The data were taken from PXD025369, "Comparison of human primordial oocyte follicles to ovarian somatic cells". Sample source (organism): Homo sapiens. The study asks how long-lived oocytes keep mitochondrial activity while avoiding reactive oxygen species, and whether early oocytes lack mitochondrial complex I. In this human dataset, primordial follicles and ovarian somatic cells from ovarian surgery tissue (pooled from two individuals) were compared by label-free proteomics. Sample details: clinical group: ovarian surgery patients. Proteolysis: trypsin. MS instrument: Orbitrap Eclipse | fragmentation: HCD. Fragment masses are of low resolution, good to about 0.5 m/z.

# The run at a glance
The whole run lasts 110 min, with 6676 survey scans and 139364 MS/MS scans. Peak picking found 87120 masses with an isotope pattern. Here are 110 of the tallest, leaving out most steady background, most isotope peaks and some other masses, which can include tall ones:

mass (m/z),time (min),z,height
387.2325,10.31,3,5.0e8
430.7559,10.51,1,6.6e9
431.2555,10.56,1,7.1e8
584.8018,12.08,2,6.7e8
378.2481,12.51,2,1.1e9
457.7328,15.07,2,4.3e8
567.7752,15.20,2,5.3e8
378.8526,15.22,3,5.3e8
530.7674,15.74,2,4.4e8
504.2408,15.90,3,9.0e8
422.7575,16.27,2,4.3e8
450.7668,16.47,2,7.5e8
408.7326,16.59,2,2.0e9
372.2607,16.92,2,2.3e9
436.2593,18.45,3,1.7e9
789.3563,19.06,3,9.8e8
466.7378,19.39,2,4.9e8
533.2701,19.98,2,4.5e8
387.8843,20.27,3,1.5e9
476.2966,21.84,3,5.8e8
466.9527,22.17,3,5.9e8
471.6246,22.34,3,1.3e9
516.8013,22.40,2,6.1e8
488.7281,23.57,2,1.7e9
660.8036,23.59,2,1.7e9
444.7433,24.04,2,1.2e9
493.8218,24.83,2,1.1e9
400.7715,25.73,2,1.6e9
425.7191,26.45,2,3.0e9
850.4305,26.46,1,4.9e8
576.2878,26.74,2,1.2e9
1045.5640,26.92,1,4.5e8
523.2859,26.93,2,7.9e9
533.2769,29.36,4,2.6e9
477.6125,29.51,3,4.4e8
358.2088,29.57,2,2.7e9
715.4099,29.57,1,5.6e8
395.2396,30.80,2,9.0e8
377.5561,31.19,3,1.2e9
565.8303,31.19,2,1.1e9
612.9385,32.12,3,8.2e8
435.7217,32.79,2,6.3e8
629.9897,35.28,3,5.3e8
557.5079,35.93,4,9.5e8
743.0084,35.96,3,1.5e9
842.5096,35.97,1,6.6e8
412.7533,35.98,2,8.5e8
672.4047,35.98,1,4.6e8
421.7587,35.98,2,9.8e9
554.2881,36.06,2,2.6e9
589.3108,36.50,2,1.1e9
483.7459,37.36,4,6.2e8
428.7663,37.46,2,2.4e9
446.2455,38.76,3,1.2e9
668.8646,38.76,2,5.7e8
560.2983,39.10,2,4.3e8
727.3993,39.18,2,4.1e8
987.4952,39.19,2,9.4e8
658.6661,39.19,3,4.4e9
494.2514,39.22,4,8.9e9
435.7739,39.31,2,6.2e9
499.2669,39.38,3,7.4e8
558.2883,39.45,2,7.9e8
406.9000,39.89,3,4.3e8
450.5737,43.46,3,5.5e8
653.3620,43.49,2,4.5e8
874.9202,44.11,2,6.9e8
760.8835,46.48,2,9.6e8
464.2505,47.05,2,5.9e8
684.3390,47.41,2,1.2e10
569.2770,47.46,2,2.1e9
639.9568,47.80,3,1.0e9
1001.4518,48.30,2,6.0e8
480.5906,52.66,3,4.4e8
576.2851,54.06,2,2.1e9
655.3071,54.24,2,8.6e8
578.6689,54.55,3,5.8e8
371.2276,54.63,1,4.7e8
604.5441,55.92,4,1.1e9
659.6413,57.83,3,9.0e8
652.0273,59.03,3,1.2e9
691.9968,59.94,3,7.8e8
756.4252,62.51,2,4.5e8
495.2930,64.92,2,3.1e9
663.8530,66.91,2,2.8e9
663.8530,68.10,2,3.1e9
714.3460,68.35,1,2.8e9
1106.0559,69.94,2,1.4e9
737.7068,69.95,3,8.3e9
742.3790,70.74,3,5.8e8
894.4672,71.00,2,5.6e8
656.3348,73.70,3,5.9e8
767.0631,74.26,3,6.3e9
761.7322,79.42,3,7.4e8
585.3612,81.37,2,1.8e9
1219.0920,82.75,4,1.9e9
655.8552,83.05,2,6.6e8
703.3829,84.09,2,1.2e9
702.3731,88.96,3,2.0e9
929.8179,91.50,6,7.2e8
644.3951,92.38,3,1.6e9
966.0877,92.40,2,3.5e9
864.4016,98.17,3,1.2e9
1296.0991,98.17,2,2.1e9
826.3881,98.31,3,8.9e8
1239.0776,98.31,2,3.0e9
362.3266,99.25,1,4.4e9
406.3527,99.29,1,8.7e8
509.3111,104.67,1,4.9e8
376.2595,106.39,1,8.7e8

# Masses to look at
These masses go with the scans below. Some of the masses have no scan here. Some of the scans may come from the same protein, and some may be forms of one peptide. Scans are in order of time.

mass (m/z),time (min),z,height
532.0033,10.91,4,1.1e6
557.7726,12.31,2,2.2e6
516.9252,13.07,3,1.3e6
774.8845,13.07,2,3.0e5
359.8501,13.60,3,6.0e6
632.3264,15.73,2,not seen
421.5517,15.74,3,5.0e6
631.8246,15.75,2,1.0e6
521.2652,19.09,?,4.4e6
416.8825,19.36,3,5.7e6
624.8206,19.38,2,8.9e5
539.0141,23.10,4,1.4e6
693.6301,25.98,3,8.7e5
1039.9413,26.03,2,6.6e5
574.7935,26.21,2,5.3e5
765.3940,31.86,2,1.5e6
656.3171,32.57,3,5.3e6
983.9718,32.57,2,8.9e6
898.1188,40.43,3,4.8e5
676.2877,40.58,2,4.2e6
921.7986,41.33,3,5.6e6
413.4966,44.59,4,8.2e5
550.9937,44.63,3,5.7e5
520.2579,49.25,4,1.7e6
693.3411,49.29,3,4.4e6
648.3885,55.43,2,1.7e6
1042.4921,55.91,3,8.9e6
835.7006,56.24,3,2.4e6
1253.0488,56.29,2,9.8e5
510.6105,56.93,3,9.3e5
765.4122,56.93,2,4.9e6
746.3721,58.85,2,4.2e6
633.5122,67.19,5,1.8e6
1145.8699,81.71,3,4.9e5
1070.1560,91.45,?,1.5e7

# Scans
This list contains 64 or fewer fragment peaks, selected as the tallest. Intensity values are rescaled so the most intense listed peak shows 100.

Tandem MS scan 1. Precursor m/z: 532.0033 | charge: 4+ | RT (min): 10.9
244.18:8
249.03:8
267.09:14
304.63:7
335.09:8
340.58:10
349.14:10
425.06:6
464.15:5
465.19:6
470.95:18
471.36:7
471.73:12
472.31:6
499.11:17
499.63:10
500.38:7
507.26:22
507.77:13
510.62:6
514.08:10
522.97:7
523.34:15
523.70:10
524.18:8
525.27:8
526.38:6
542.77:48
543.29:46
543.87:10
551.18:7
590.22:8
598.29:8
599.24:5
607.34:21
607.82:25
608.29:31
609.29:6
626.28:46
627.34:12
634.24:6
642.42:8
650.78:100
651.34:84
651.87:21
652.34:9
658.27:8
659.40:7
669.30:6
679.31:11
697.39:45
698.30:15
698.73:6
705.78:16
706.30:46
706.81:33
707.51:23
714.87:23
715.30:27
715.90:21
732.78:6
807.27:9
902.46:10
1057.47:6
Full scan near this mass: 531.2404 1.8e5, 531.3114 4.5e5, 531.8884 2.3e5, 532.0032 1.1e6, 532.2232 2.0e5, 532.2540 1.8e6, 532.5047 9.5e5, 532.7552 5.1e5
Peak identities: y2 (244.18), y5 (499.11), y10²⁺ (507.26), y11²⁺ (542.77), y12²⁺ (607.34), y13²⁺ (650.78), y14²⁺ (715.30), b2 (267.09), b4 (425.06), b7 (626.28), b8 (697.39), b8²⁺ (349.14), b15²⁺ (698.73), b2-H2O (249.03), b5-H2O (464.15), b6-H2O (551.18), b7-H2O (608.29), b8-H2O (679.31), b9-H2O (807.27), a8 (669.30), a7 or y12-H2O²⁺ (598.29), b7-H2O+i (609.29), b7+i (627.34), b8+i (698.30)
Leading candidate: EHASGSGAQSEAAGRTEPTGPK
Reliability: almost certain
Source protein: Nuclear mitotic apparatus protein 1 (NUMA1, Q14980)

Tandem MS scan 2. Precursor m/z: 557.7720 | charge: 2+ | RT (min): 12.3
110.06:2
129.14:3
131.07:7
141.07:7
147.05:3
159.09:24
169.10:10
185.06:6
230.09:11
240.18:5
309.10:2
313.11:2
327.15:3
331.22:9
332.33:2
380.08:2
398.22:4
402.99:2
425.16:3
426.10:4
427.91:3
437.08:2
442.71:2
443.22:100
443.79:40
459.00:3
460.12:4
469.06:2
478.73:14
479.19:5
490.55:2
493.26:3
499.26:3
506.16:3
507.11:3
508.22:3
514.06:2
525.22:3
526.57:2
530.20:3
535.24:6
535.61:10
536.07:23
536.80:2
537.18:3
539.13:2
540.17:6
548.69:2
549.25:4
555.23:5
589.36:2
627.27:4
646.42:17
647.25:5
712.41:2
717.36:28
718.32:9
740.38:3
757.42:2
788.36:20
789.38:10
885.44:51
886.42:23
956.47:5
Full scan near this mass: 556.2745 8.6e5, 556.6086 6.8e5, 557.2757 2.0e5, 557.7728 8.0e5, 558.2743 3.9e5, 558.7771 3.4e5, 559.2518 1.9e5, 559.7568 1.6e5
Peak identities: y1 (147.05), y3 (331.22), y5 (589.36), y6 (646.42), y7 (717.36), y8 (788.36), y9 (885.44), y10 (956.47), y10²⁺ (478.73), b2 (159.09), b3 (230.09), b4 (327.15), b5 (398.22), y1-H2O (129.14), b2-H2O (141.07), b4-H2O (309.10), b7-H2O (508.22), a2 (131.07), a8 (627.27), y9²⁺ or y4-NH3 (443.22), y6+i (647.25), y7+i (718.32), y8+i (789.38), y9+i (886.42)
Leading candidate: SAAPAAGEEPSK
Reliability: almost certain
Source protein: Brain acid soluble protein 1 (BASP1, P80723)

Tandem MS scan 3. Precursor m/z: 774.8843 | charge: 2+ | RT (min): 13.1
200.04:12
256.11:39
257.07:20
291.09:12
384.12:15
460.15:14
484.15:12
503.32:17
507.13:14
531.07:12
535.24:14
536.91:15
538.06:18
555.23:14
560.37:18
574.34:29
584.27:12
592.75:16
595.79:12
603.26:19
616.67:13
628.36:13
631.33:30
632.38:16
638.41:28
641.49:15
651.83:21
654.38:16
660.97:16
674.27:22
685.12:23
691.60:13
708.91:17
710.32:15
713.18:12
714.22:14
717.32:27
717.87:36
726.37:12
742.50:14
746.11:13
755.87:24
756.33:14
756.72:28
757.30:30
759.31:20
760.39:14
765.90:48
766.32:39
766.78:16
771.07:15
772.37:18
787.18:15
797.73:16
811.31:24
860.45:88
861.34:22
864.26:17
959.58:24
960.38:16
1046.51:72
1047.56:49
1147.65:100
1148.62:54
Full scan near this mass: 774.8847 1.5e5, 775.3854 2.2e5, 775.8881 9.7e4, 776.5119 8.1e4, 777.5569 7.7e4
Peak identities: y4 (560.37), y5 (631.33), y6 (759.31), y7 (860.45), y8 (959.58), y9 (1046.51), y10 (1147.65), y10²⁺ (574.34), y11²⁺ (638.41), y13²⁺ (717.87), b5 (503.32), b3-H2O (256.11), b4-H2O (384.12), b8-H2O (772.37), parent-H2O²⁺ (765.90), y5+i (632.38), y7+i (861.34), y8+i (960.38), y9+i (1047.56), y10+i (1148.62)
Leading candidate: DSAQTSVTQAQREK
Reliability: almost certain
Source protein: Nuclear mitotic apparatus protein 1 (NUMA1, Q14980)

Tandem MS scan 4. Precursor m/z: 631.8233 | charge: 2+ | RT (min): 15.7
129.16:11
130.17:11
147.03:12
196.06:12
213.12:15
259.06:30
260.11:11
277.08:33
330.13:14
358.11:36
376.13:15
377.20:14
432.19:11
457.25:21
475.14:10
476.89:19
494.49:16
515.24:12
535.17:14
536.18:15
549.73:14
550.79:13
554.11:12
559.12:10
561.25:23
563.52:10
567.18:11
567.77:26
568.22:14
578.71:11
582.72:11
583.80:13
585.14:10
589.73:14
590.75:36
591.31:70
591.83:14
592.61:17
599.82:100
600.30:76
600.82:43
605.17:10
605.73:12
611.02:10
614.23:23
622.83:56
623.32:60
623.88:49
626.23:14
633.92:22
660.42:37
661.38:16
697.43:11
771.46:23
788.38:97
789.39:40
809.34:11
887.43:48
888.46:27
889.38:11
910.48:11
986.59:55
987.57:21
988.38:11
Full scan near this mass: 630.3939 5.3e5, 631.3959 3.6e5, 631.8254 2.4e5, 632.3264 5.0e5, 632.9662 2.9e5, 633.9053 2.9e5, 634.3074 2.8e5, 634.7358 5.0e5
Peak identities: y1 (147.03), y3 (432.19), y4 (561.25), y5 (660.42), y6 (788.38), y7 (887.43), y8 (986.59), b2 (277.08), b3 (376.13), b4 (475.14), y1-H2O (129.16), b2-H2O (259.06), b3-H2O (358.11), b4-H2O (457.25), parent-H2O²⁺ (622.83), y5+i (661.38), y6+i (789.39), y7+i (888.46)
Leading candidate: EM[Oxidation]VVQVEREK
Reliability: almost certain
Source protein: A-kinase anchor protein 12 (AKAP12, Q02952)

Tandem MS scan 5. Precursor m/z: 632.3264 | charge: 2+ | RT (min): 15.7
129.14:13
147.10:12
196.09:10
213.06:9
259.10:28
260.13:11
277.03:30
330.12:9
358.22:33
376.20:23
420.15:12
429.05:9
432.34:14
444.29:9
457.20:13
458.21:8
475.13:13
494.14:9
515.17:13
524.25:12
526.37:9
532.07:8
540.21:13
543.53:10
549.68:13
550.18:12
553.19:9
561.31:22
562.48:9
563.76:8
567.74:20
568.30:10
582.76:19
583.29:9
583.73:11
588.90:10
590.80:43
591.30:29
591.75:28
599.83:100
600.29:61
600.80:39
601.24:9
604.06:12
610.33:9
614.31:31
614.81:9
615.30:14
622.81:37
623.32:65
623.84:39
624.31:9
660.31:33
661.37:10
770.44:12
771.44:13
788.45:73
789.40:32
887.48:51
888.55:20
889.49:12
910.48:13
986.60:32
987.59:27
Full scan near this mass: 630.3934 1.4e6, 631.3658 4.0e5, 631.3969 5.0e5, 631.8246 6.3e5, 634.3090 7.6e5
Peak identities: y1 (147.10), y3 (432.34), y4 (561.31), y5 (660.31), y6 (788.45), y7 (887.48), y7²⁺ (444.29), y8 (986.60), b2 (277.03), b3 (376.20), b4 (475.13), y1-H2O (129.14), y6-H2O (770.44), y6-NH3 (771.44), b2-H2O (259.10), b3-H2O (358.22), b4-H2O (457.20), parent-H2O²⁺ (622.81), y4+i (562.48), y5+i (661.37), y6+i (789.40), y7+i (888.55)
Leading candidate: EM[Oxidation]VVQVEREK via the M+1 peak
Reliability: almost certain
Source protein: A-kinase anchor protein 12 (AKAP12, Q02952)

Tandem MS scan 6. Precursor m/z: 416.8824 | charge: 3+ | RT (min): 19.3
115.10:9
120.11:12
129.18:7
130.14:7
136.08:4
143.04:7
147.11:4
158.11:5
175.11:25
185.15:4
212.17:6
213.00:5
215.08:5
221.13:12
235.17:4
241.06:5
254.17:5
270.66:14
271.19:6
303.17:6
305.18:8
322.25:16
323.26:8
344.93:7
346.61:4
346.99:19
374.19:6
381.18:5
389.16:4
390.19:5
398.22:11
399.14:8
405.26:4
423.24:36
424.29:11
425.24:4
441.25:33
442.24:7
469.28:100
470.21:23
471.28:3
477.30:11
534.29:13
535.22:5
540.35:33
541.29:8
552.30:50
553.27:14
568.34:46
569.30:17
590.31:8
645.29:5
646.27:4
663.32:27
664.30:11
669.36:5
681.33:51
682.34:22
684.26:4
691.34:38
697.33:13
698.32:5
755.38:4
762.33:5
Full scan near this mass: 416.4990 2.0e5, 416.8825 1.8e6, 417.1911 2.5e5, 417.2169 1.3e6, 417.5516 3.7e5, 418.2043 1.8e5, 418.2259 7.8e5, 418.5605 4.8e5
Peak identities: y1 (175.11), y2 (322.25), y3 (423.24), y3²⁺ (212.17), y4 (552.30), y5 (681.33), b2 (254.17), b4 (398.22), b5 (469.28), b5²⁺ (235.17), b6 (568.34), b7 (697.33), y1-NH3 (158.11), y2-NH3 (305.18), y4-H2O (534.29), y5-H2O (663.32), b4-NH3 (381.18), immonium F (120.11), y3+i (424.29), b5+i (470.21), y4+i (553.27), b6+i (569.30), y5-H2O+i (664.30), y5+i (682.34), b7+i (698.32)
Leading candidate: PRSGAVEETFR
Reliability: almost certain
Source protein: Hydroxysteroid dehydrogenase-like protein 2 (HSDL2, Q6YN16)

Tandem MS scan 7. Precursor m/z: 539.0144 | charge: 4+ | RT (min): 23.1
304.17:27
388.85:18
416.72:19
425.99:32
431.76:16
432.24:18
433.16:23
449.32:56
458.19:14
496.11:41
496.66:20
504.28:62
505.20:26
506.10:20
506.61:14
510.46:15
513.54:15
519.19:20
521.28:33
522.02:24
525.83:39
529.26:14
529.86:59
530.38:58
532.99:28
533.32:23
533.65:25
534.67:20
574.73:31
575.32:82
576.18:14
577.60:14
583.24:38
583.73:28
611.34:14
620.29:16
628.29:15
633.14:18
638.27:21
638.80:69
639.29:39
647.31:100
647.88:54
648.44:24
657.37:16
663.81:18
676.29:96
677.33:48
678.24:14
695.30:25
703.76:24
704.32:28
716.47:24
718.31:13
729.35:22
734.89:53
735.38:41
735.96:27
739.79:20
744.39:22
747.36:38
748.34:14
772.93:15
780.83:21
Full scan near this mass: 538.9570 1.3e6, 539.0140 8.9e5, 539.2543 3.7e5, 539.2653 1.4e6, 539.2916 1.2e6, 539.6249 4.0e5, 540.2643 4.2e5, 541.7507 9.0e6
Peak identities: y2 (304.17), y3 (433.16), y4 (504.28), y5 (575.32), y6 (676.29), y7 (747.36), b9²⁺ (519.19), b10²⁺ (583.24), b11²⁺ (647.31), b12²⁺ (703.76), y7-H2O (729.35), y4+i (505.20), y5+i (576.18), y6+i (677.33), y7+i (748.34)
Leading candidate: QEATRQDHAQQLATAAEER
Reliability: almost certain
Source protein: Nuclear mitotic apparatus protein 1 (NUMA1, Q14980)

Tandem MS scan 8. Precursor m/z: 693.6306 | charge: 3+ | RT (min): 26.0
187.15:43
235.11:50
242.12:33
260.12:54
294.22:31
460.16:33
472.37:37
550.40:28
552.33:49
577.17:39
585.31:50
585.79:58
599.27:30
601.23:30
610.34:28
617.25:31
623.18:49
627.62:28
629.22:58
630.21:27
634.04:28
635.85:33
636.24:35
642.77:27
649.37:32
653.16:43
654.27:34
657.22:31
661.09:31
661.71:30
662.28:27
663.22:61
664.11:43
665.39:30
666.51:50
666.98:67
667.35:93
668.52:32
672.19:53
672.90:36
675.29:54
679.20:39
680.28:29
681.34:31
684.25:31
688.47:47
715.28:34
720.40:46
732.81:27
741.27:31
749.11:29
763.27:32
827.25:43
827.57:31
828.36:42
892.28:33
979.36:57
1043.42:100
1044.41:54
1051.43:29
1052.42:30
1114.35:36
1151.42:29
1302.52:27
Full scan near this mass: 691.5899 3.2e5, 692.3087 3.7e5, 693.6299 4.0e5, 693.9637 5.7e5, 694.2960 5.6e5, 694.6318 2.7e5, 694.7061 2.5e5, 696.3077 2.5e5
Peak identities: y2 (294.22), y4 (552.33), y6 (827.25), y8 (1043.42), y9 (1114.35), y11 (1302.52), b3 (260.12), b5 (460.16), y10-H2O²⁺ (599.27), y11-H2O²⁺ (642.77), y8+i (1044.41)
Leading candidate: SATLSSTESTASEM[Oxidation]QEEM[Oxidation]K
Reliability: almost certain
Source protein: A-kinase anchor protein 12 (AKAP12, Q02952)

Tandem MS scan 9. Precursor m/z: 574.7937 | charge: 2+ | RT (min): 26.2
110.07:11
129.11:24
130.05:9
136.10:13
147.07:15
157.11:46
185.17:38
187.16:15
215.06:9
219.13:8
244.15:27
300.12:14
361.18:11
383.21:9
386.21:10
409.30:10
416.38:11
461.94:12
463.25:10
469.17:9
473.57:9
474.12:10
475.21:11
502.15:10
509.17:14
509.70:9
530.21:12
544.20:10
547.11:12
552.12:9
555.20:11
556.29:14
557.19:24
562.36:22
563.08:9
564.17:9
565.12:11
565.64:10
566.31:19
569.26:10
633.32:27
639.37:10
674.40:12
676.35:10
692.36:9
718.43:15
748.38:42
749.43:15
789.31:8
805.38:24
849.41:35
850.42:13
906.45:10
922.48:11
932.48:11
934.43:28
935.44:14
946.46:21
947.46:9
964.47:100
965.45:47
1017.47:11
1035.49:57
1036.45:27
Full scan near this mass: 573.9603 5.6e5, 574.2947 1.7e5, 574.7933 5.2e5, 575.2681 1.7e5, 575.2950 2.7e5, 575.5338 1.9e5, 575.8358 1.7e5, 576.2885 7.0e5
Peak identities: y1 (147.07), y3 (361.18), y5 (475.21), y6 (562.36), y7 (633.32), y8 (748.38), y9 (849.41), y10 (964.47), y11 (1035.49), b2 (185.17), b3 (300.12), b7 (674.40), y1-H2O (129.11), y10-H2O (946.46), y11-H2O (1017.47), b4-H2O (383.21), b6-H2O (569.26), a2 (157.11), parent-H2O²⁺ (565.64), y8+i (749.43), y9+i (850.42), y10+i (965.45), y11+i (1036.45)
Leading candidate: LADTDASGGLTK
Reliability: almost certain
Source protein: A-kinase anchor protein 12 (AKAP12, Q02952)

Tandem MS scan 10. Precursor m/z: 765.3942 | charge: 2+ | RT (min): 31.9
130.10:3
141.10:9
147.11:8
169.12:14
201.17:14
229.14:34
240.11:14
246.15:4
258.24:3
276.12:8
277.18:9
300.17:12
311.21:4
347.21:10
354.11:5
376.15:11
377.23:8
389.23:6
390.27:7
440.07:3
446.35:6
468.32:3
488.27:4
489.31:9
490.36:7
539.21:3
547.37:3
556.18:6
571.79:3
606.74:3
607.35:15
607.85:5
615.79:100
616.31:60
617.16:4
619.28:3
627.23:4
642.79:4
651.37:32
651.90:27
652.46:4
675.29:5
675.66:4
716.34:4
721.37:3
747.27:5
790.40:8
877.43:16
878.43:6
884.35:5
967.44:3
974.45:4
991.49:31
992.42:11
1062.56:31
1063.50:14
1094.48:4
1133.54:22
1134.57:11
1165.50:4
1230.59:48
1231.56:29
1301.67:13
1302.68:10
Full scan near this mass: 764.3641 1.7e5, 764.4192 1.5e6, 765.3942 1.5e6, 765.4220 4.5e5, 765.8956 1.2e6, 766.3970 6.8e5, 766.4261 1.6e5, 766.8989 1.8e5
Peak identities: y1 (147.11), y2 (246.15), y3 (347.21), y4 (446.35), y5 (547.37), y6 (675.29), y7 (790.40), y8 (877.43), y9 (991.49), y10 (1062.56), y11 (1133.54), y12 (1230.59), y12²⁺ (615.79), y13 (1301.67), y13²⁺ (651.37), b2 (229.14), b3 (300.17), b5 (468.32), b6 (539.21), y1-NH3 (130.10), y9-NH3 (974.45), b12-H2O (1165.50), a2 (201.17), y8+i (878.43), y9+i (992.42), y10+i (1063.50), y11+i (1134.57), y12+i (1231.56), y13+i (1302.68)
Leading candidate: VEAPAANSDQTVTVK
Reliability: almost certain
Source protein: Brain acid soluble protein 1 (BASP1, P80723)

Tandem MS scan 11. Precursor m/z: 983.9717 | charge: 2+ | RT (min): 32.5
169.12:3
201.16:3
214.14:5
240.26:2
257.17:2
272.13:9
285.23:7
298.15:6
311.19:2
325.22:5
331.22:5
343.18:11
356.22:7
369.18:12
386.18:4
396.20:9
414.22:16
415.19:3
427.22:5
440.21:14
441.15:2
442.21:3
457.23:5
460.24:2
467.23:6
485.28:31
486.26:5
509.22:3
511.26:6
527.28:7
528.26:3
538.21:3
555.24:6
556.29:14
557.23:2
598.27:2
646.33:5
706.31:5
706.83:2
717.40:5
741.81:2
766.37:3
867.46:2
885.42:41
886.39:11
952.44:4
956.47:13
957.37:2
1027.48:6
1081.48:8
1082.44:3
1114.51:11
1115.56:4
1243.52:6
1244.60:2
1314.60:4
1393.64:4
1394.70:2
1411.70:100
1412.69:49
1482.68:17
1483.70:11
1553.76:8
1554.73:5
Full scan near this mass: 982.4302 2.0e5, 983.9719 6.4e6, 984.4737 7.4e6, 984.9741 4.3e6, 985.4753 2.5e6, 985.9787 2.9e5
Relative to scan 2, the neutral mass is about 852.40 Da heavier. Shared peaks include that scan's y3, y6, y7, y9 and y10.
Peak identities: y3 (331.22), y4 (460.24), y6 (646.33), y7 (717.40), y9 (885.42), y10 (956.47), y11 (1027.48), y12 (1114.51), y13 (1243.52), y14 (1314.60), y15 (1411.70), y16 (1482.68), y16²⁺ (741.81), y17 (1553.76), b3 (272.13), b4 (343.18), b5 (414.22), b6 (485.28), b7 (556.29), y4-H2O (442.21), y9-H2O (867.46), y15-H2O (1393.64), b4-H2O (325.22), b5-H2O (396.20), b6-H2O (467.23), b7-H2O (538.21), a5 (386.18), a6 (457.23), b5+i (415.19), b6+i (486.26), b7+i (557.23), y9+i (886.39), y10+i (957.37), y12+i (1115.56), y13+i (1244.60), y15+i (1412.69), y16+i (1483.70), y17+i (1554.73)
Leading candidate: AAEAAAAPAESAAPAAGEEPSK
Reliability: almost certain
Source protein: Brain acid soluble protein 1 (BASP1, P80723)

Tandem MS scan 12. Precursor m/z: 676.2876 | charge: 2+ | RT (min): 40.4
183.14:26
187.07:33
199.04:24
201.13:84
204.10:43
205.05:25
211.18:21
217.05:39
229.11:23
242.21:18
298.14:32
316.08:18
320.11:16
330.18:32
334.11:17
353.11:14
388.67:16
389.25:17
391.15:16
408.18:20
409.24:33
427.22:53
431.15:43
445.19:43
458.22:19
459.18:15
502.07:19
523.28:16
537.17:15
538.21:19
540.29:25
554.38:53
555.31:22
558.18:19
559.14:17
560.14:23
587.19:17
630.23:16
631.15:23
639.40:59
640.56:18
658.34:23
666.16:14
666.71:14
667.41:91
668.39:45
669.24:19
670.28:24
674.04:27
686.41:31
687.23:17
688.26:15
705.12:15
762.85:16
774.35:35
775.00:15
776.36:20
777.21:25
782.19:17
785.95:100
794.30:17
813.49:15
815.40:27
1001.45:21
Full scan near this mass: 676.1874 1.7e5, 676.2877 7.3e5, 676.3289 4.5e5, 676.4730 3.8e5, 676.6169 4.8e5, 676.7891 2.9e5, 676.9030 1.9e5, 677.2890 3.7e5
Peak identities: y2 (204.10), y4 (408.18), y5 (537.17), y6 (666.16), y7 (794.30), b2 (229.11), b3 (316.08), b4 (445.19), b5 (558.18), b6 (686.41), b7 (815.40), b9 (1001.45), y3-NH3 (334.11), y4-NH3 (391.15), b2-H2O (211.18), b3-H2O (298.14), b4-H2O (427.22), b5-H2O (540.29), a2 (201.13), parent-H2O²⁺ (667.41), b6+i (687.23)
Leading candidate: EVSELQEEGM[Oxidation]NA
Reliability: almost certain
Source protein: Alpha-parvin (PARVA, Q9NVD7)

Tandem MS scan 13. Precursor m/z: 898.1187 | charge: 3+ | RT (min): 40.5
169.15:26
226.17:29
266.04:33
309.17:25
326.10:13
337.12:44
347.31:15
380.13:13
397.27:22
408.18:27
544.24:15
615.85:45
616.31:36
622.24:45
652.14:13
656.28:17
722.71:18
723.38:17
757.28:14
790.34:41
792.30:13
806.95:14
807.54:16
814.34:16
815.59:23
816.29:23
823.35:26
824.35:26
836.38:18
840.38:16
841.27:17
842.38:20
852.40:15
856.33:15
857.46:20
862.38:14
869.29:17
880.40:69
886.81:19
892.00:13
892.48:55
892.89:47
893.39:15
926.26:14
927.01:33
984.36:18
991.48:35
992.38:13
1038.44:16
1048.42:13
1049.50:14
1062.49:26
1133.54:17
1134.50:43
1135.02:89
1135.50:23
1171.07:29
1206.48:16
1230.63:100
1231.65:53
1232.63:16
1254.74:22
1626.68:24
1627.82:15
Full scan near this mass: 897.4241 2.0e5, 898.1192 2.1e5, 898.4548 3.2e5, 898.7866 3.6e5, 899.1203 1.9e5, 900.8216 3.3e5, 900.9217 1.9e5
Relative to scan 10, the neutral mass is about 1162.56 Da heavier. The peaks in common include scan 10's y3, y7, y9, y10, y11, y12 and y12²⁺.
Peak identities: y3 (347.31), y7 (790.34), y9 (991.48), y10 (1062.49), y11 (1133.54), y12 (1230.63), y12²⁺ (615.85), y16 (1626.68), y16²⁺ (814.34), y18²⁺ (926.26), y22²⁺ (1135.02), y25³⁺ (836.38), b9 (841.27), b17²⁺ (816.29), b3-NH3 (266.04), b4-NH3 (337.12), b5-NH3 (408.18), b9-H2O (823.35), b9-NH3 (824.35), b11-H2O (1048.42), b11-NH3 (1049.50), b17-H2O²⁺ (806.95), b18-H2O²⁺ (842.38), a4 (326.10), a11 (1038.44), y9+i (992.38), y12+i (1231.65), y16+i (1627.82)
Leading candidate: QGPAASAEEPKPVEAPAANSDQTVTVK
Reliability: highly likely
Source protein: Brain acid soluble protein 1 (BASP1, P80723)

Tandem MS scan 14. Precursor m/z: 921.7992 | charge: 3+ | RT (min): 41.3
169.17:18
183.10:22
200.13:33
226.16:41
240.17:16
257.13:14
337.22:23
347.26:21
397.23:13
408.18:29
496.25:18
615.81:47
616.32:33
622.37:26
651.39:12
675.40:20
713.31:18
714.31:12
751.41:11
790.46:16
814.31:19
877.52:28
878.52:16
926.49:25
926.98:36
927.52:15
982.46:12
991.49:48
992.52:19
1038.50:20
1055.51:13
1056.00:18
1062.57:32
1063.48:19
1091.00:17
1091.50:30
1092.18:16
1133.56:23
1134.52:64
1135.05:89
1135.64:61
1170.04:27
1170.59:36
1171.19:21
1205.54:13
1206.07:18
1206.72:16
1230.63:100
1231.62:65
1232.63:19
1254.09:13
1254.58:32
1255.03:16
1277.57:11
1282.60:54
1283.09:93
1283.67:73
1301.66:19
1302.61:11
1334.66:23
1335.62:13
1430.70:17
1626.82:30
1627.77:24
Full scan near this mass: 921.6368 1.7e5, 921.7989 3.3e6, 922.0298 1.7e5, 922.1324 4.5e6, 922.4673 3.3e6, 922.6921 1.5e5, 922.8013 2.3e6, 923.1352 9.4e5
Against scan 13, this peptide measures about 71.04 Da heavier. Shared peaks include scan 13's y9, y10, y11, y12, y12²⁺, y16, y16²⁺ and y22²⁺.
Peak identities: y3 (347.26), y6 (675.40), y7 (790.46), y8 (877.52), y9 (991.49), y10 (1062.57), y11 (1133.56), y12 (1230.63), y12²⁺ (615.81), y13 (1301.66), y13²⁺ (651.39), y14 (1430.70), y16 (1626.82), y16²⁺ (814.31), y18²⁺ (926.98), y20²⁺ (1056.00), y21²⁺ (1091.50), y22²⁺ (1135.05), y23²⁺ (1170.59), y24²⁺ (1206.07), y25²⁺ (1254.58), y26²⁺ (1283.09), b2 (200.13), b3 (257.13), b6 (496.25), y13-H2O (1283.67), b2-NH3 (183.10), b4-NH3 (337.22), b5-NH3 (408.18), a5 (397.23), y8+i (878.52), y9+i (992.52), y10+i (1063.48), y12+i (1231.62), y13+i (1302.61), y16+i (1627.77)
Leading candidate: AQGPAASAEEPKPVEAPAANSDQTVTVK
Reliability: almost certain
Source protein: Brain acid soluble protein 1 (BASP1, P80723)

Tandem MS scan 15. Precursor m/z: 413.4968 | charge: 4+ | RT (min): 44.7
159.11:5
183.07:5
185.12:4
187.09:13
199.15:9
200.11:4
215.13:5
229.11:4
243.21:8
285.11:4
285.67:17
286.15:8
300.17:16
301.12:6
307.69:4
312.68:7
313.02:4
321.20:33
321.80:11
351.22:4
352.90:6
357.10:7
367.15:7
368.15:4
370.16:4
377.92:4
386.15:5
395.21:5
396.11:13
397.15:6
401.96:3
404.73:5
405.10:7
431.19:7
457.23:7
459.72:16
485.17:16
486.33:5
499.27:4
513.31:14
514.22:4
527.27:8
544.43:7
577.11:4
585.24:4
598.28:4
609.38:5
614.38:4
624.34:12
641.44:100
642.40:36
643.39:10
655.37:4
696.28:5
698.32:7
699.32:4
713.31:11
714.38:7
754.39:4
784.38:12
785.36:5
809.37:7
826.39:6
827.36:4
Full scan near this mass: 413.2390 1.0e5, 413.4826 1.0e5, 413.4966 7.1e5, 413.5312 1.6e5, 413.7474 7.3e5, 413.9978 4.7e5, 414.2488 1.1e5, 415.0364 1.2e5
Peak identities: y3 (431.19), y4 (544.43), y5 (641.44), y5²⁺ (321.20), y6 (754.39), b4 (485.17), b4²⁺ (243.21), b5 (598.28), b6 (655.37), b7 (784.38), b12³⁺ (459.72), y5-NH3 (624.34), b4+i (486.33), y5+i (642.40), b7+i (785.36)
Leading candidate: AQRELGELIPLRQK
Reliability: almost certain
Source protein: Nuclear mitotic apparatus protein 1 (NUMA1, Q14980)

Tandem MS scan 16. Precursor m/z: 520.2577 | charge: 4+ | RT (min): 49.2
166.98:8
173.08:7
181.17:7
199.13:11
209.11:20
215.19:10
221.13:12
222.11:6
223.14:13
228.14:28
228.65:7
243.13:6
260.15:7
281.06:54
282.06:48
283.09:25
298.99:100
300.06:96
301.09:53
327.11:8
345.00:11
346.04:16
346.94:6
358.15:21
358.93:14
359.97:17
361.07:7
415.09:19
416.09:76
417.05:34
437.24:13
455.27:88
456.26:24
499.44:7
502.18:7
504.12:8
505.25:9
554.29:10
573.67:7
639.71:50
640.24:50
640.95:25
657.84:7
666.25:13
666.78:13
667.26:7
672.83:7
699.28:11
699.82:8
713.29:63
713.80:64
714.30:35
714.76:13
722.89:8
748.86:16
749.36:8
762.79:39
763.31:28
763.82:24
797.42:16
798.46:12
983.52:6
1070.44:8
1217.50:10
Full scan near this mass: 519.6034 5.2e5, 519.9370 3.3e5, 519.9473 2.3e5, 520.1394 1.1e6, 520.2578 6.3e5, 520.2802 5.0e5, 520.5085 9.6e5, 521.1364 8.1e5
Peak identities: y4 (358.15), y5 (455.27), y5²⁺ (228.14), y6 (554.29), y7²⁺ (327.11), b2 (209.11), b4²⁺ (215.19), b11²⁺ (640.24), b12²⁺ (713.80), b13²⁺ (762.79), y5-H2O (437.24), a2 (181.17), y5+i (456.26)
Leading candidate: HAYGDQYRATDFVVPGPGK
Reliability: almost certain
Source protein: Isocitrate dehydrogenase [NADP] cytoplasmic (IDH1, O75874)

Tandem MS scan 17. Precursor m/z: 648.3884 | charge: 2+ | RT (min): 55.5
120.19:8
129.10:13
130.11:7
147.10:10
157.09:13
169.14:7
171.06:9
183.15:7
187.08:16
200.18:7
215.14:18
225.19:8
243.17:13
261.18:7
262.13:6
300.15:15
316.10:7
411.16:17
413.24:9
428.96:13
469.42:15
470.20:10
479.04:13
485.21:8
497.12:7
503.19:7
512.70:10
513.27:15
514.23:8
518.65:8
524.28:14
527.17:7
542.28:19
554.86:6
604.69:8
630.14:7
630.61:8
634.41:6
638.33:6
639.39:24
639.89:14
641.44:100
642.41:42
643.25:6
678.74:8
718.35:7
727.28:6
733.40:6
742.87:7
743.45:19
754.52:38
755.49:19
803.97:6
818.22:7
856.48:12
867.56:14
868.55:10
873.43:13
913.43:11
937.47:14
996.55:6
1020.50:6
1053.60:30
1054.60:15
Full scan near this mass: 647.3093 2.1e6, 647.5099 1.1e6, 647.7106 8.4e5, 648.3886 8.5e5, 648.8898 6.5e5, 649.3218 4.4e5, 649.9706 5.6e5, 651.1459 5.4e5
Relative to scan 15, this peptide measures about 355.20 Da lighter. The peaks in common include scan 15's y5 and y6. Moved by the same mass: that scan's b5 to 243.17 (b2 here), b6 to 300.15 (b3 here).
Peak identities: y1 (147.10), y5 (641.44), y6 (754.52), y7 (867.56), y8 (996.55), y9 (1053.60), b2 (243.17), b3 (300.15), b5 (542.28), y1-H2O (129.10), y3-H2O (413.24), b2-H2O (225.19), b4-H2O (411.16), b5-H2O (524.28), b6-NH3 (638.33), a2 (215.14), parent-H2O²⁺ (639.39), y5+i (642.41), y6+i (755.49), y7+i (868.55), y9+i (1054.60)
Leading candidate: ELGELIPLRQK
Reliability: almost certain
Source protein: Nuclear mitotic apparatus protein 1 (NUMA1, Q14980)

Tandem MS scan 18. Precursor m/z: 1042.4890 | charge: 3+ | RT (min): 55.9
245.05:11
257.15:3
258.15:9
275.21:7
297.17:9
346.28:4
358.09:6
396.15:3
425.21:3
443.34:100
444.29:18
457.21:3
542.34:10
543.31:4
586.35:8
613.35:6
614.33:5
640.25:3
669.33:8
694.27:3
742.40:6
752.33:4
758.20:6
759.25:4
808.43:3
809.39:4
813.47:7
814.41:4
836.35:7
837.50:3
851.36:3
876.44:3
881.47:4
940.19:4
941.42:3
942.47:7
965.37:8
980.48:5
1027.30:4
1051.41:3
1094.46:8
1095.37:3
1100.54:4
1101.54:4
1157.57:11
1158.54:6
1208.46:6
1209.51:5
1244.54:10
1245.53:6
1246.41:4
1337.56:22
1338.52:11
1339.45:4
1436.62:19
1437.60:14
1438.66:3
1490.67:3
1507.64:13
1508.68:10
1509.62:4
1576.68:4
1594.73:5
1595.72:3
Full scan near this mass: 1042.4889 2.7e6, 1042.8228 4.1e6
Peak identities: y2 (275.21), y3 (346.28), y4 (443.34), y5 (542.34), y6 (613.35), y7 (742.40), y8 (813.47), y9 (942.47), y11 (1100.54), y12 (1157.57), y13 (1244.54), b2 (245.05), b3 (358.09), b4 (457.21), b5 (586.35), b7 (836.35), b8 (965.37), b9 (1094.46), b10 (1208.46), b11 (1337.56), b11²⁺ (669.33), b12 (1436.62), b13 (1507.64), b14 (1594.73), y2-H2O (257.15), y2-NH3 (258.15), y4-H2O (425.21), b13-NH3 (1490.67), b14-H2O (1576.68), a7 (808.43), y4+i (444.29), y5+i (543.31), y8+i (814.41), b7+i (837.50), b9+i (1095.37), y11+i (1101.54), y12+i (1158.54), b10+i (1209.51), y13+i (1245.53), b11+i (1338.52), b12+i (1437.60), b13+i (1508.68), b14+i (1595.72)
Leading candidate: DEIVEIHEENEVASGTQSGGTEAEAVPAQK via the M+1 peak
Reliability: highly likely
Source protein: A-kinase anchor protein 12 (AKAP12, Q02952)

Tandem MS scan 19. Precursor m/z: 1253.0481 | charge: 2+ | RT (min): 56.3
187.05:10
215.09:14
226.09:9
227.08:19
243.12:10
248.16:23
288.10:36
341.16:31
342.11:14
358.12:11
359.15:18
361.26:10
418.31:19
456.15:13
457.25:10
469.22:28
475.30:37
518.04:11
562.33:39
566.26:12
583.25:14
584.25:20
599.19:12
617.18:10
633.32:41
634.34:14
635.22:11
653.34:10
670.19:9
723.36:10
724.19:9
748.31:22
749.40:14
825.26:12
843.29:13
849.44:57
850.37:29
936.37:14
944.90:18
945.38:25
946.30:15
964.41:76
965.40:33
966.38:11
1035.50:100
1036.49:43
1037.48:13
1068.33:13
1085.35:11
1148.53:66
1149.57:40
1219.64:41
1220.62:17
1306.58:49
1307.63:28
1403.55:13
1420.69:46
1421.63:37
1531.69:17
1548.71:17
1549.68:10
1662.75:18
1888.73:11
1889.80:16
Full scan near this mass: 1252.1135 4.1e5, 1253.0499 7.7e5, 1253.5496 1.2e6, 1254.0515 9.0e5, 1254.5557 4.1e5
Relative to scan 9, this peptide measures about 1356.51 Da heavier. Shared peaks include scan 9's y3, y5, y6, y7, y8, y9, y10 and y11.
Peak identities: y2 (248.16), y3 (361.26), y4 (418.31), y5 (475.30), y6 (562.33), y7 (633.32), y8 (748.31), y9 (849.44), y10 (964.41), y11 (1035.50), y12 (1148.53), y13 (1219.64), y14 (1306.58), y15 (1420.69), y16 (1548.71), y17 (1662.75), y19²⁺ (944.90), b3 (288.10), b6 (617.18), b8 (843.29), b10 (1085.35), y16-NH3 (1531.69), b6-H2O (599.19), b8-H2O (825.26), b10-NH3 (1068.33), a4 (359.15), y7+i (634.34), y9+i (850.37), y10+i (965.40), y11+i (1036.49), y12+i (1149.57), y13+i (1220.62), y14+i (1307.63), y15+i (1421.63), y16+i (1549.68)
Leading candidate: GDDVDDPENQNSALADTDASGGLTK
Reliability: almost certain
Source protein: A-kinase anchor protein 12 (AKAP12, Q02952)

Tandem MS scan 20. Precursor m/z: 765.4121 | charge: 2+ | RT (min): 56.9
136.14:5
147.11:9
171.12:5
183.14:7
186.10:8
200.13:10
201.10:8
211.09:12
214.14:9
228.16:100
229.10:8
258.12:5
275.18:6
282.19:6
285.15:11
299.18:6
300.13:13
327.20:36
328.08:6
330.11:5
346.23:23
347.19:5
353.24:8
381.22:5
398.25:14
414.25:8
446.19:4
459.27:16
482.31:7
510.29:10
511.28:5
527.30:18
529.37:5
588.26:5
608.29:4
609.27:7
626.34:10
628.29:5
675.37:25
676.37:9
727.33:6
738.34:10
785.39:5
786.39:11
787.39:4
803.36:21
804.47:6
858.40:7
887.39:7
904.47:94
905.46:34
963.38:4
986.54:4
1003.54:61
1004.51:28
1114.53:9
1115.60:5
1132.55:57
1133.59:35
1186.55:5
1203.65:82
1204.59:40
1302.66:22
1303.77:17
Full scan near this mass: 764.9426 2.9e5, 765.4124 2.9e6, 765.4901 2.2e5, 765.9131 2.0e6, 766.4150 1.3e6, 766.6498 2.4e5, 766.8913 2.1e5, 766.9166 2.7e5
Peak identities: y1 (147.11), y2 (275.18), y3 (346.23), y4 (459.27), y5 (588.26), y6 (675.37), y7 (803.36), y8 (904.47), y9 (1003.54), y10 (1132.55), y11 (1203.65), y12 (1302.66), b2 (228.16), b3 (327.20), b4 (398.25), b5 (527.30), b6 (626.34), b7 (727.33), y2-NH3 (258.12), y7-H2O (785.39), y7-NH3 (786.39), y8-NH3 (887.39), y9-NH3 (986.54), y10-H2O (1114.53), y11-NH3 (1186.55), b2-NH3 (211.09), b4-NH3 (381.22), b5-NH3 (510.29), b6-H2O (608.29), b6-NH3 (609.27), a2 (200.13), a3 (299.18), y6+i (676.37), y7-NH3+i (787.39), y7+i (804.47), y8+i (905.46), y9+i (1004.51), y10+i (1133.59), y11+i (1204.59), y12+i (1303.77)
Leading candidate: LNVAEVTQSEIAQK
Reliability: almost certain
Source protein: Alpha-parvin (PARVA, Q9NVD7)

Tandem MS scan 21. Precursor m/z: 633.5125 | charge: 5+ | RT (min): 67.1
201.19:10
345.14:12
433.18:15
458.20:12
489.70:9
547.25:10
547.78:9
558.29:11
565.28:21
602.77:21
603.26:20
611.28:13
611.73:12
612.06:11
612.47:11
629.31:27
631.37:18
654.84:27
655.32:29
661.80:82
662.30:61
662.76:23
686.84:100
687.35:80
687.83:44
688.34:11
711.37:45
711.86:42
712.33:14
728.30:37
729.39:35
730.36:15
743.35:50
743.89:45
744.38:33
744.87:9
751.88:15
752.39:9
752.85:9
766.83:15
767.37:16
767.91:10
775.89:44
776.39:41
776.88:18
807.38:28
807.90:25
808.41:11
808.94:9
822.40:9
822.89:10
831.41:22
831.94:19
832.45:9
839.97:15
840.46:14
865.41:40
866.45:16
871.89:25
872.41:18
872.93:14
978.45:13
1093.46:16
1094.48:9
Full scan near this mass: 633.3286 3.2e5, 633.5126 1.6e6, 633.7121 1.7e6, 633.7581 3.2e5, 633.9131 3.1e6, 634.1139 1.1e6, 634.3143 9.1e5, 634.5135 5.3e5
Peak identities: y4 (565.28), y5 (728.30), y6 (865.41), y6²⁺ (433.18), y7 (978.45), y8 (1093.46), y9²⁺ (611.28), y10²⁺ (661.80), y12²⁺ (775.89), y13²⁺ (839.97), b5 (631.37), b10²⁺ (629.31), b11²⁺ (686.84), b12²⁺ (743.35), b14²⁺ (871.89), y4-H2O or y8²⁺ (547.25), y11²⁺ or y5-NH3 (711.37), b13²⁺ or y19³⁺ (807.38), y6+i (866.45), y8+i (1094.48)
Leading candidate: LRTM[Oxidation]LITHM[Oxidation]QDLQEVTQDLHYENFR
Reliability: almost certain
Source protein: Septin-2 (SEPTIN2, Q15019)

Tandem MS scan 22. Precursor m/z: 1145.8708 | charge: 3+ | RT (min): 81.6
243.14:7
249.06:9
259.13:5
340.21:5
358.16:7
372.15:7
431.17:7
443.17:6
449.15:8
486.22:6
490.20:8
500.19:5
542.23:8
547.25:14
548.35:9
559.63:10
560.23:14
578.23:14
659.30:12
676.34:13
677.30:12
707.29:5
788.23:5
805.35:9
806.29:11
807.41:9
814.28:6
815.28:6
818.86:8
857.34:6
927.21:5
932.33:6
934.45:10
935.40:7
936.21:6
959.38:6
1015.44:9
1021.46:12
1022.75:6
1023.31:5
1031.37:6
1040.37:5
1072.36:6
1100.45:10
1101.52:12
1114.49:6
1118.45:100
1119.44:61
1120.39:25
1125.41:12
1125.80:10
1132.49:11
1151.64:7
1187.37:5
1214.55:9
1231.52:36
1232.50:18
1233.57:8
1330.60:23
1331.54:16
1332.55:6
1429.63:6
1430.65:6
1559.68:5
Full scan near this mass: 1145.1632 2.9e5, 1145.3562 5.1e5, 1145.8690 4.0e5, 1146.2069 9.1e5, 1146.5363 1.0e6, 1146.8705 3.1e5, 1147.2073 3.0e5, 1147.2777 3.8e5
Peak identities: y6 (490.20), y7 (547.25), y8 (676.34), y9 (805.35), y10 (934.45), y11 (1021.46), y12 (1118.45), y12²⁺ (559.63), y13 (1231.52), y14 (1330.60), b2 (249.06), b4 (449.15), b5 (578.23), b7 (806.29), y4-H2O (358.16), y12-H2O (1100.45), y12-NH3 (1101.52), y13-NH3 (1214.55), b4-H2O (431.17), b5-H2O (560.23), b9-H2O (932.33), b11-H2O (1132.49), b6-H2O or y8-NH3 (659.30), y10+i (935.40), y12+i (1119.44), y13+i (1232.50), y14+i (1331.54)
Leading candidate: TM[Oxidation]TVEVEGSTVNDQQLEEVVLPSEEEGGGAGTK
Reliability: highly likely
Source protein: A-kinase anchor protein 12 (AKAP12, Q02952)

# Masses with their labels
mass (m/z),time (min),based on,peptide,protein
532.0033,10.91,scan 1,EHASGSGAQSEAAGRTEPTGPK,NUMA1
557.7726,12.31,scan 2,SAAPAAGEEPSK,BASP1
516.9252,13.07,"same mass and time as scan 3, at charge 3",DSAQTSVTQAQREK,NUMA1
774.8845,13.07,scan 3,DSAQTSVTQAQREK,NUMA1
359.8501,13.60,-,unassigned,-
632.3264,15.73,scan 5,EM[Oxidation]VVQVEREK via the M+1 peak,AKAP12
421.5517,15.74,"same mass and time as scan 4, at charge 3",EM[Oxidation]VVQVEREK,AKAP12
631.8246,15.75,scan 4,EM[Oxidation]VVQVEREK,AKAP12
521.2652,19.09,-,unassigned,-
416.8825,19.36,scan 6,PRSGAVEETFR,HSDL2
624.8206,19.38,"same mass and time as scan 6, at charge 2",PRSGAVEETFR,HSDL2
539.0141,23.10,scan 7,QEATRQDHAQQLATAAEER,NUMA1
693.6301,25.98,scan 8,SATLSSTESTASEM[Oxidation]QEEM[Oxidation]K,AKAP12
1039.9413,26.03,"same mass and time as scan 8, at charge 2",SATLSSTESTASEM[Oxidation]QEEM[Oxidation]K,AKAP12
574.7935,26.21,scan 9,LADTDASGGLTK,AKAP12
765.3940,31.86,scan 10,VEAPAANSDQTVTVK,BASP1
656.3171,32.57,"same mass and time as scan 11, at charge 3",AAEAAAAPAESAAPAAGEEPSK,BASP1
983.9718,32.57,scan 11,AAEAAAAPAESAAPAAGEEPSK,BASP1
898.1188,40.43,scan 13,QGPAASAEEPKPVEAPAANSDQTVTVK,BASP1
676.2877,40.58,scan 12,EVSELQEEGM[Oxidation]NA,PARVA
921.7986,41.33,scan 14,AQGPAASAEEPKPVEAPAANSDQTVTVK,BASP1
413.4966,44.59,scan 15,AQRELGELIPLRQK,NUMA1
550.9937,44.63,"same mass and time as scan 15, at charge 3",AQRELGELIPLRQK,NUMA1
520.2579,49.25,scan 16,HAYGDQYRATDFVVPGPGK,IDH1
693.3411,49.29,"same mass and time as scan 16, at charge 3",HAYGDQYRATDFVVPGPGK,IDH1
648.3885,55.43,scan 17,ELGELIPLRQK,NUMA1
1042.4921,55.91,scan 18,DEIVEIHEENEVASGTQSGGTEAEAVPAQK via the M+1 peak,AKAP12
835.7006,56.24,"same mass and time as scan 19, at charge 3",GDDVDDPENQNSALADTDASGGLTK,AKAP12
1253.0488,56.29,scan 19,GDDVDDPENQNSALADTDASGGLTK,AKAP12
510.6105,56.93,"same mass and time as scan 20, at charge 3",LNVAEVTQSEIAQK,PARVA
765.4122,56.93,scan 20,LNVAEVTQSEIAQK,PARVA
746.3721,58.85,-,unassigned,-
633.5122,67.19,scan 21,LRTM[Oxidation]LITHM[Oxidation]QDLQEVTQDLHYENFR,SEPTIN2
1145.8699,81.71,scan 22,TM[Oxidation]TVEVEGSTVNDQQLEEVVLPSEEEGGGAGTK,AKAP12
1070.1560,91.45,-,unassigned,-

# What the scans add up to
- Scans 1, 3, 7, 15 and 17: 5 peptides of Nuclear mitotic apparatus protein 1 (NUMA1, Q14980). These scans cover residues 574-592, 632-645, 1100-1121 and 1402-1415 of its 2115 residues.
- Scans 2, 10, 11, 13 and 14: 5 peptides of Brain acid soluble protein 1 (BASP1, P80723). These scans cover residues 122-143 and 199-226 of its 227 residues.
- Scans 4, 5, 8, 9, 18, 19 and 22: 6 peptides of A-kinase anchor protein 12 (AKAP12, Q02952). These scans cover residues 640-658, 1189-1218, 1336-1345, 1641-1673 and 1701-1725 of its 1782 residues.
- Scans 12 and 20: 2 peptides of Alpha-parvin (PARVA, Q9NVD7). These scans cover residues 45-56 and 141-154 of its 372 residues.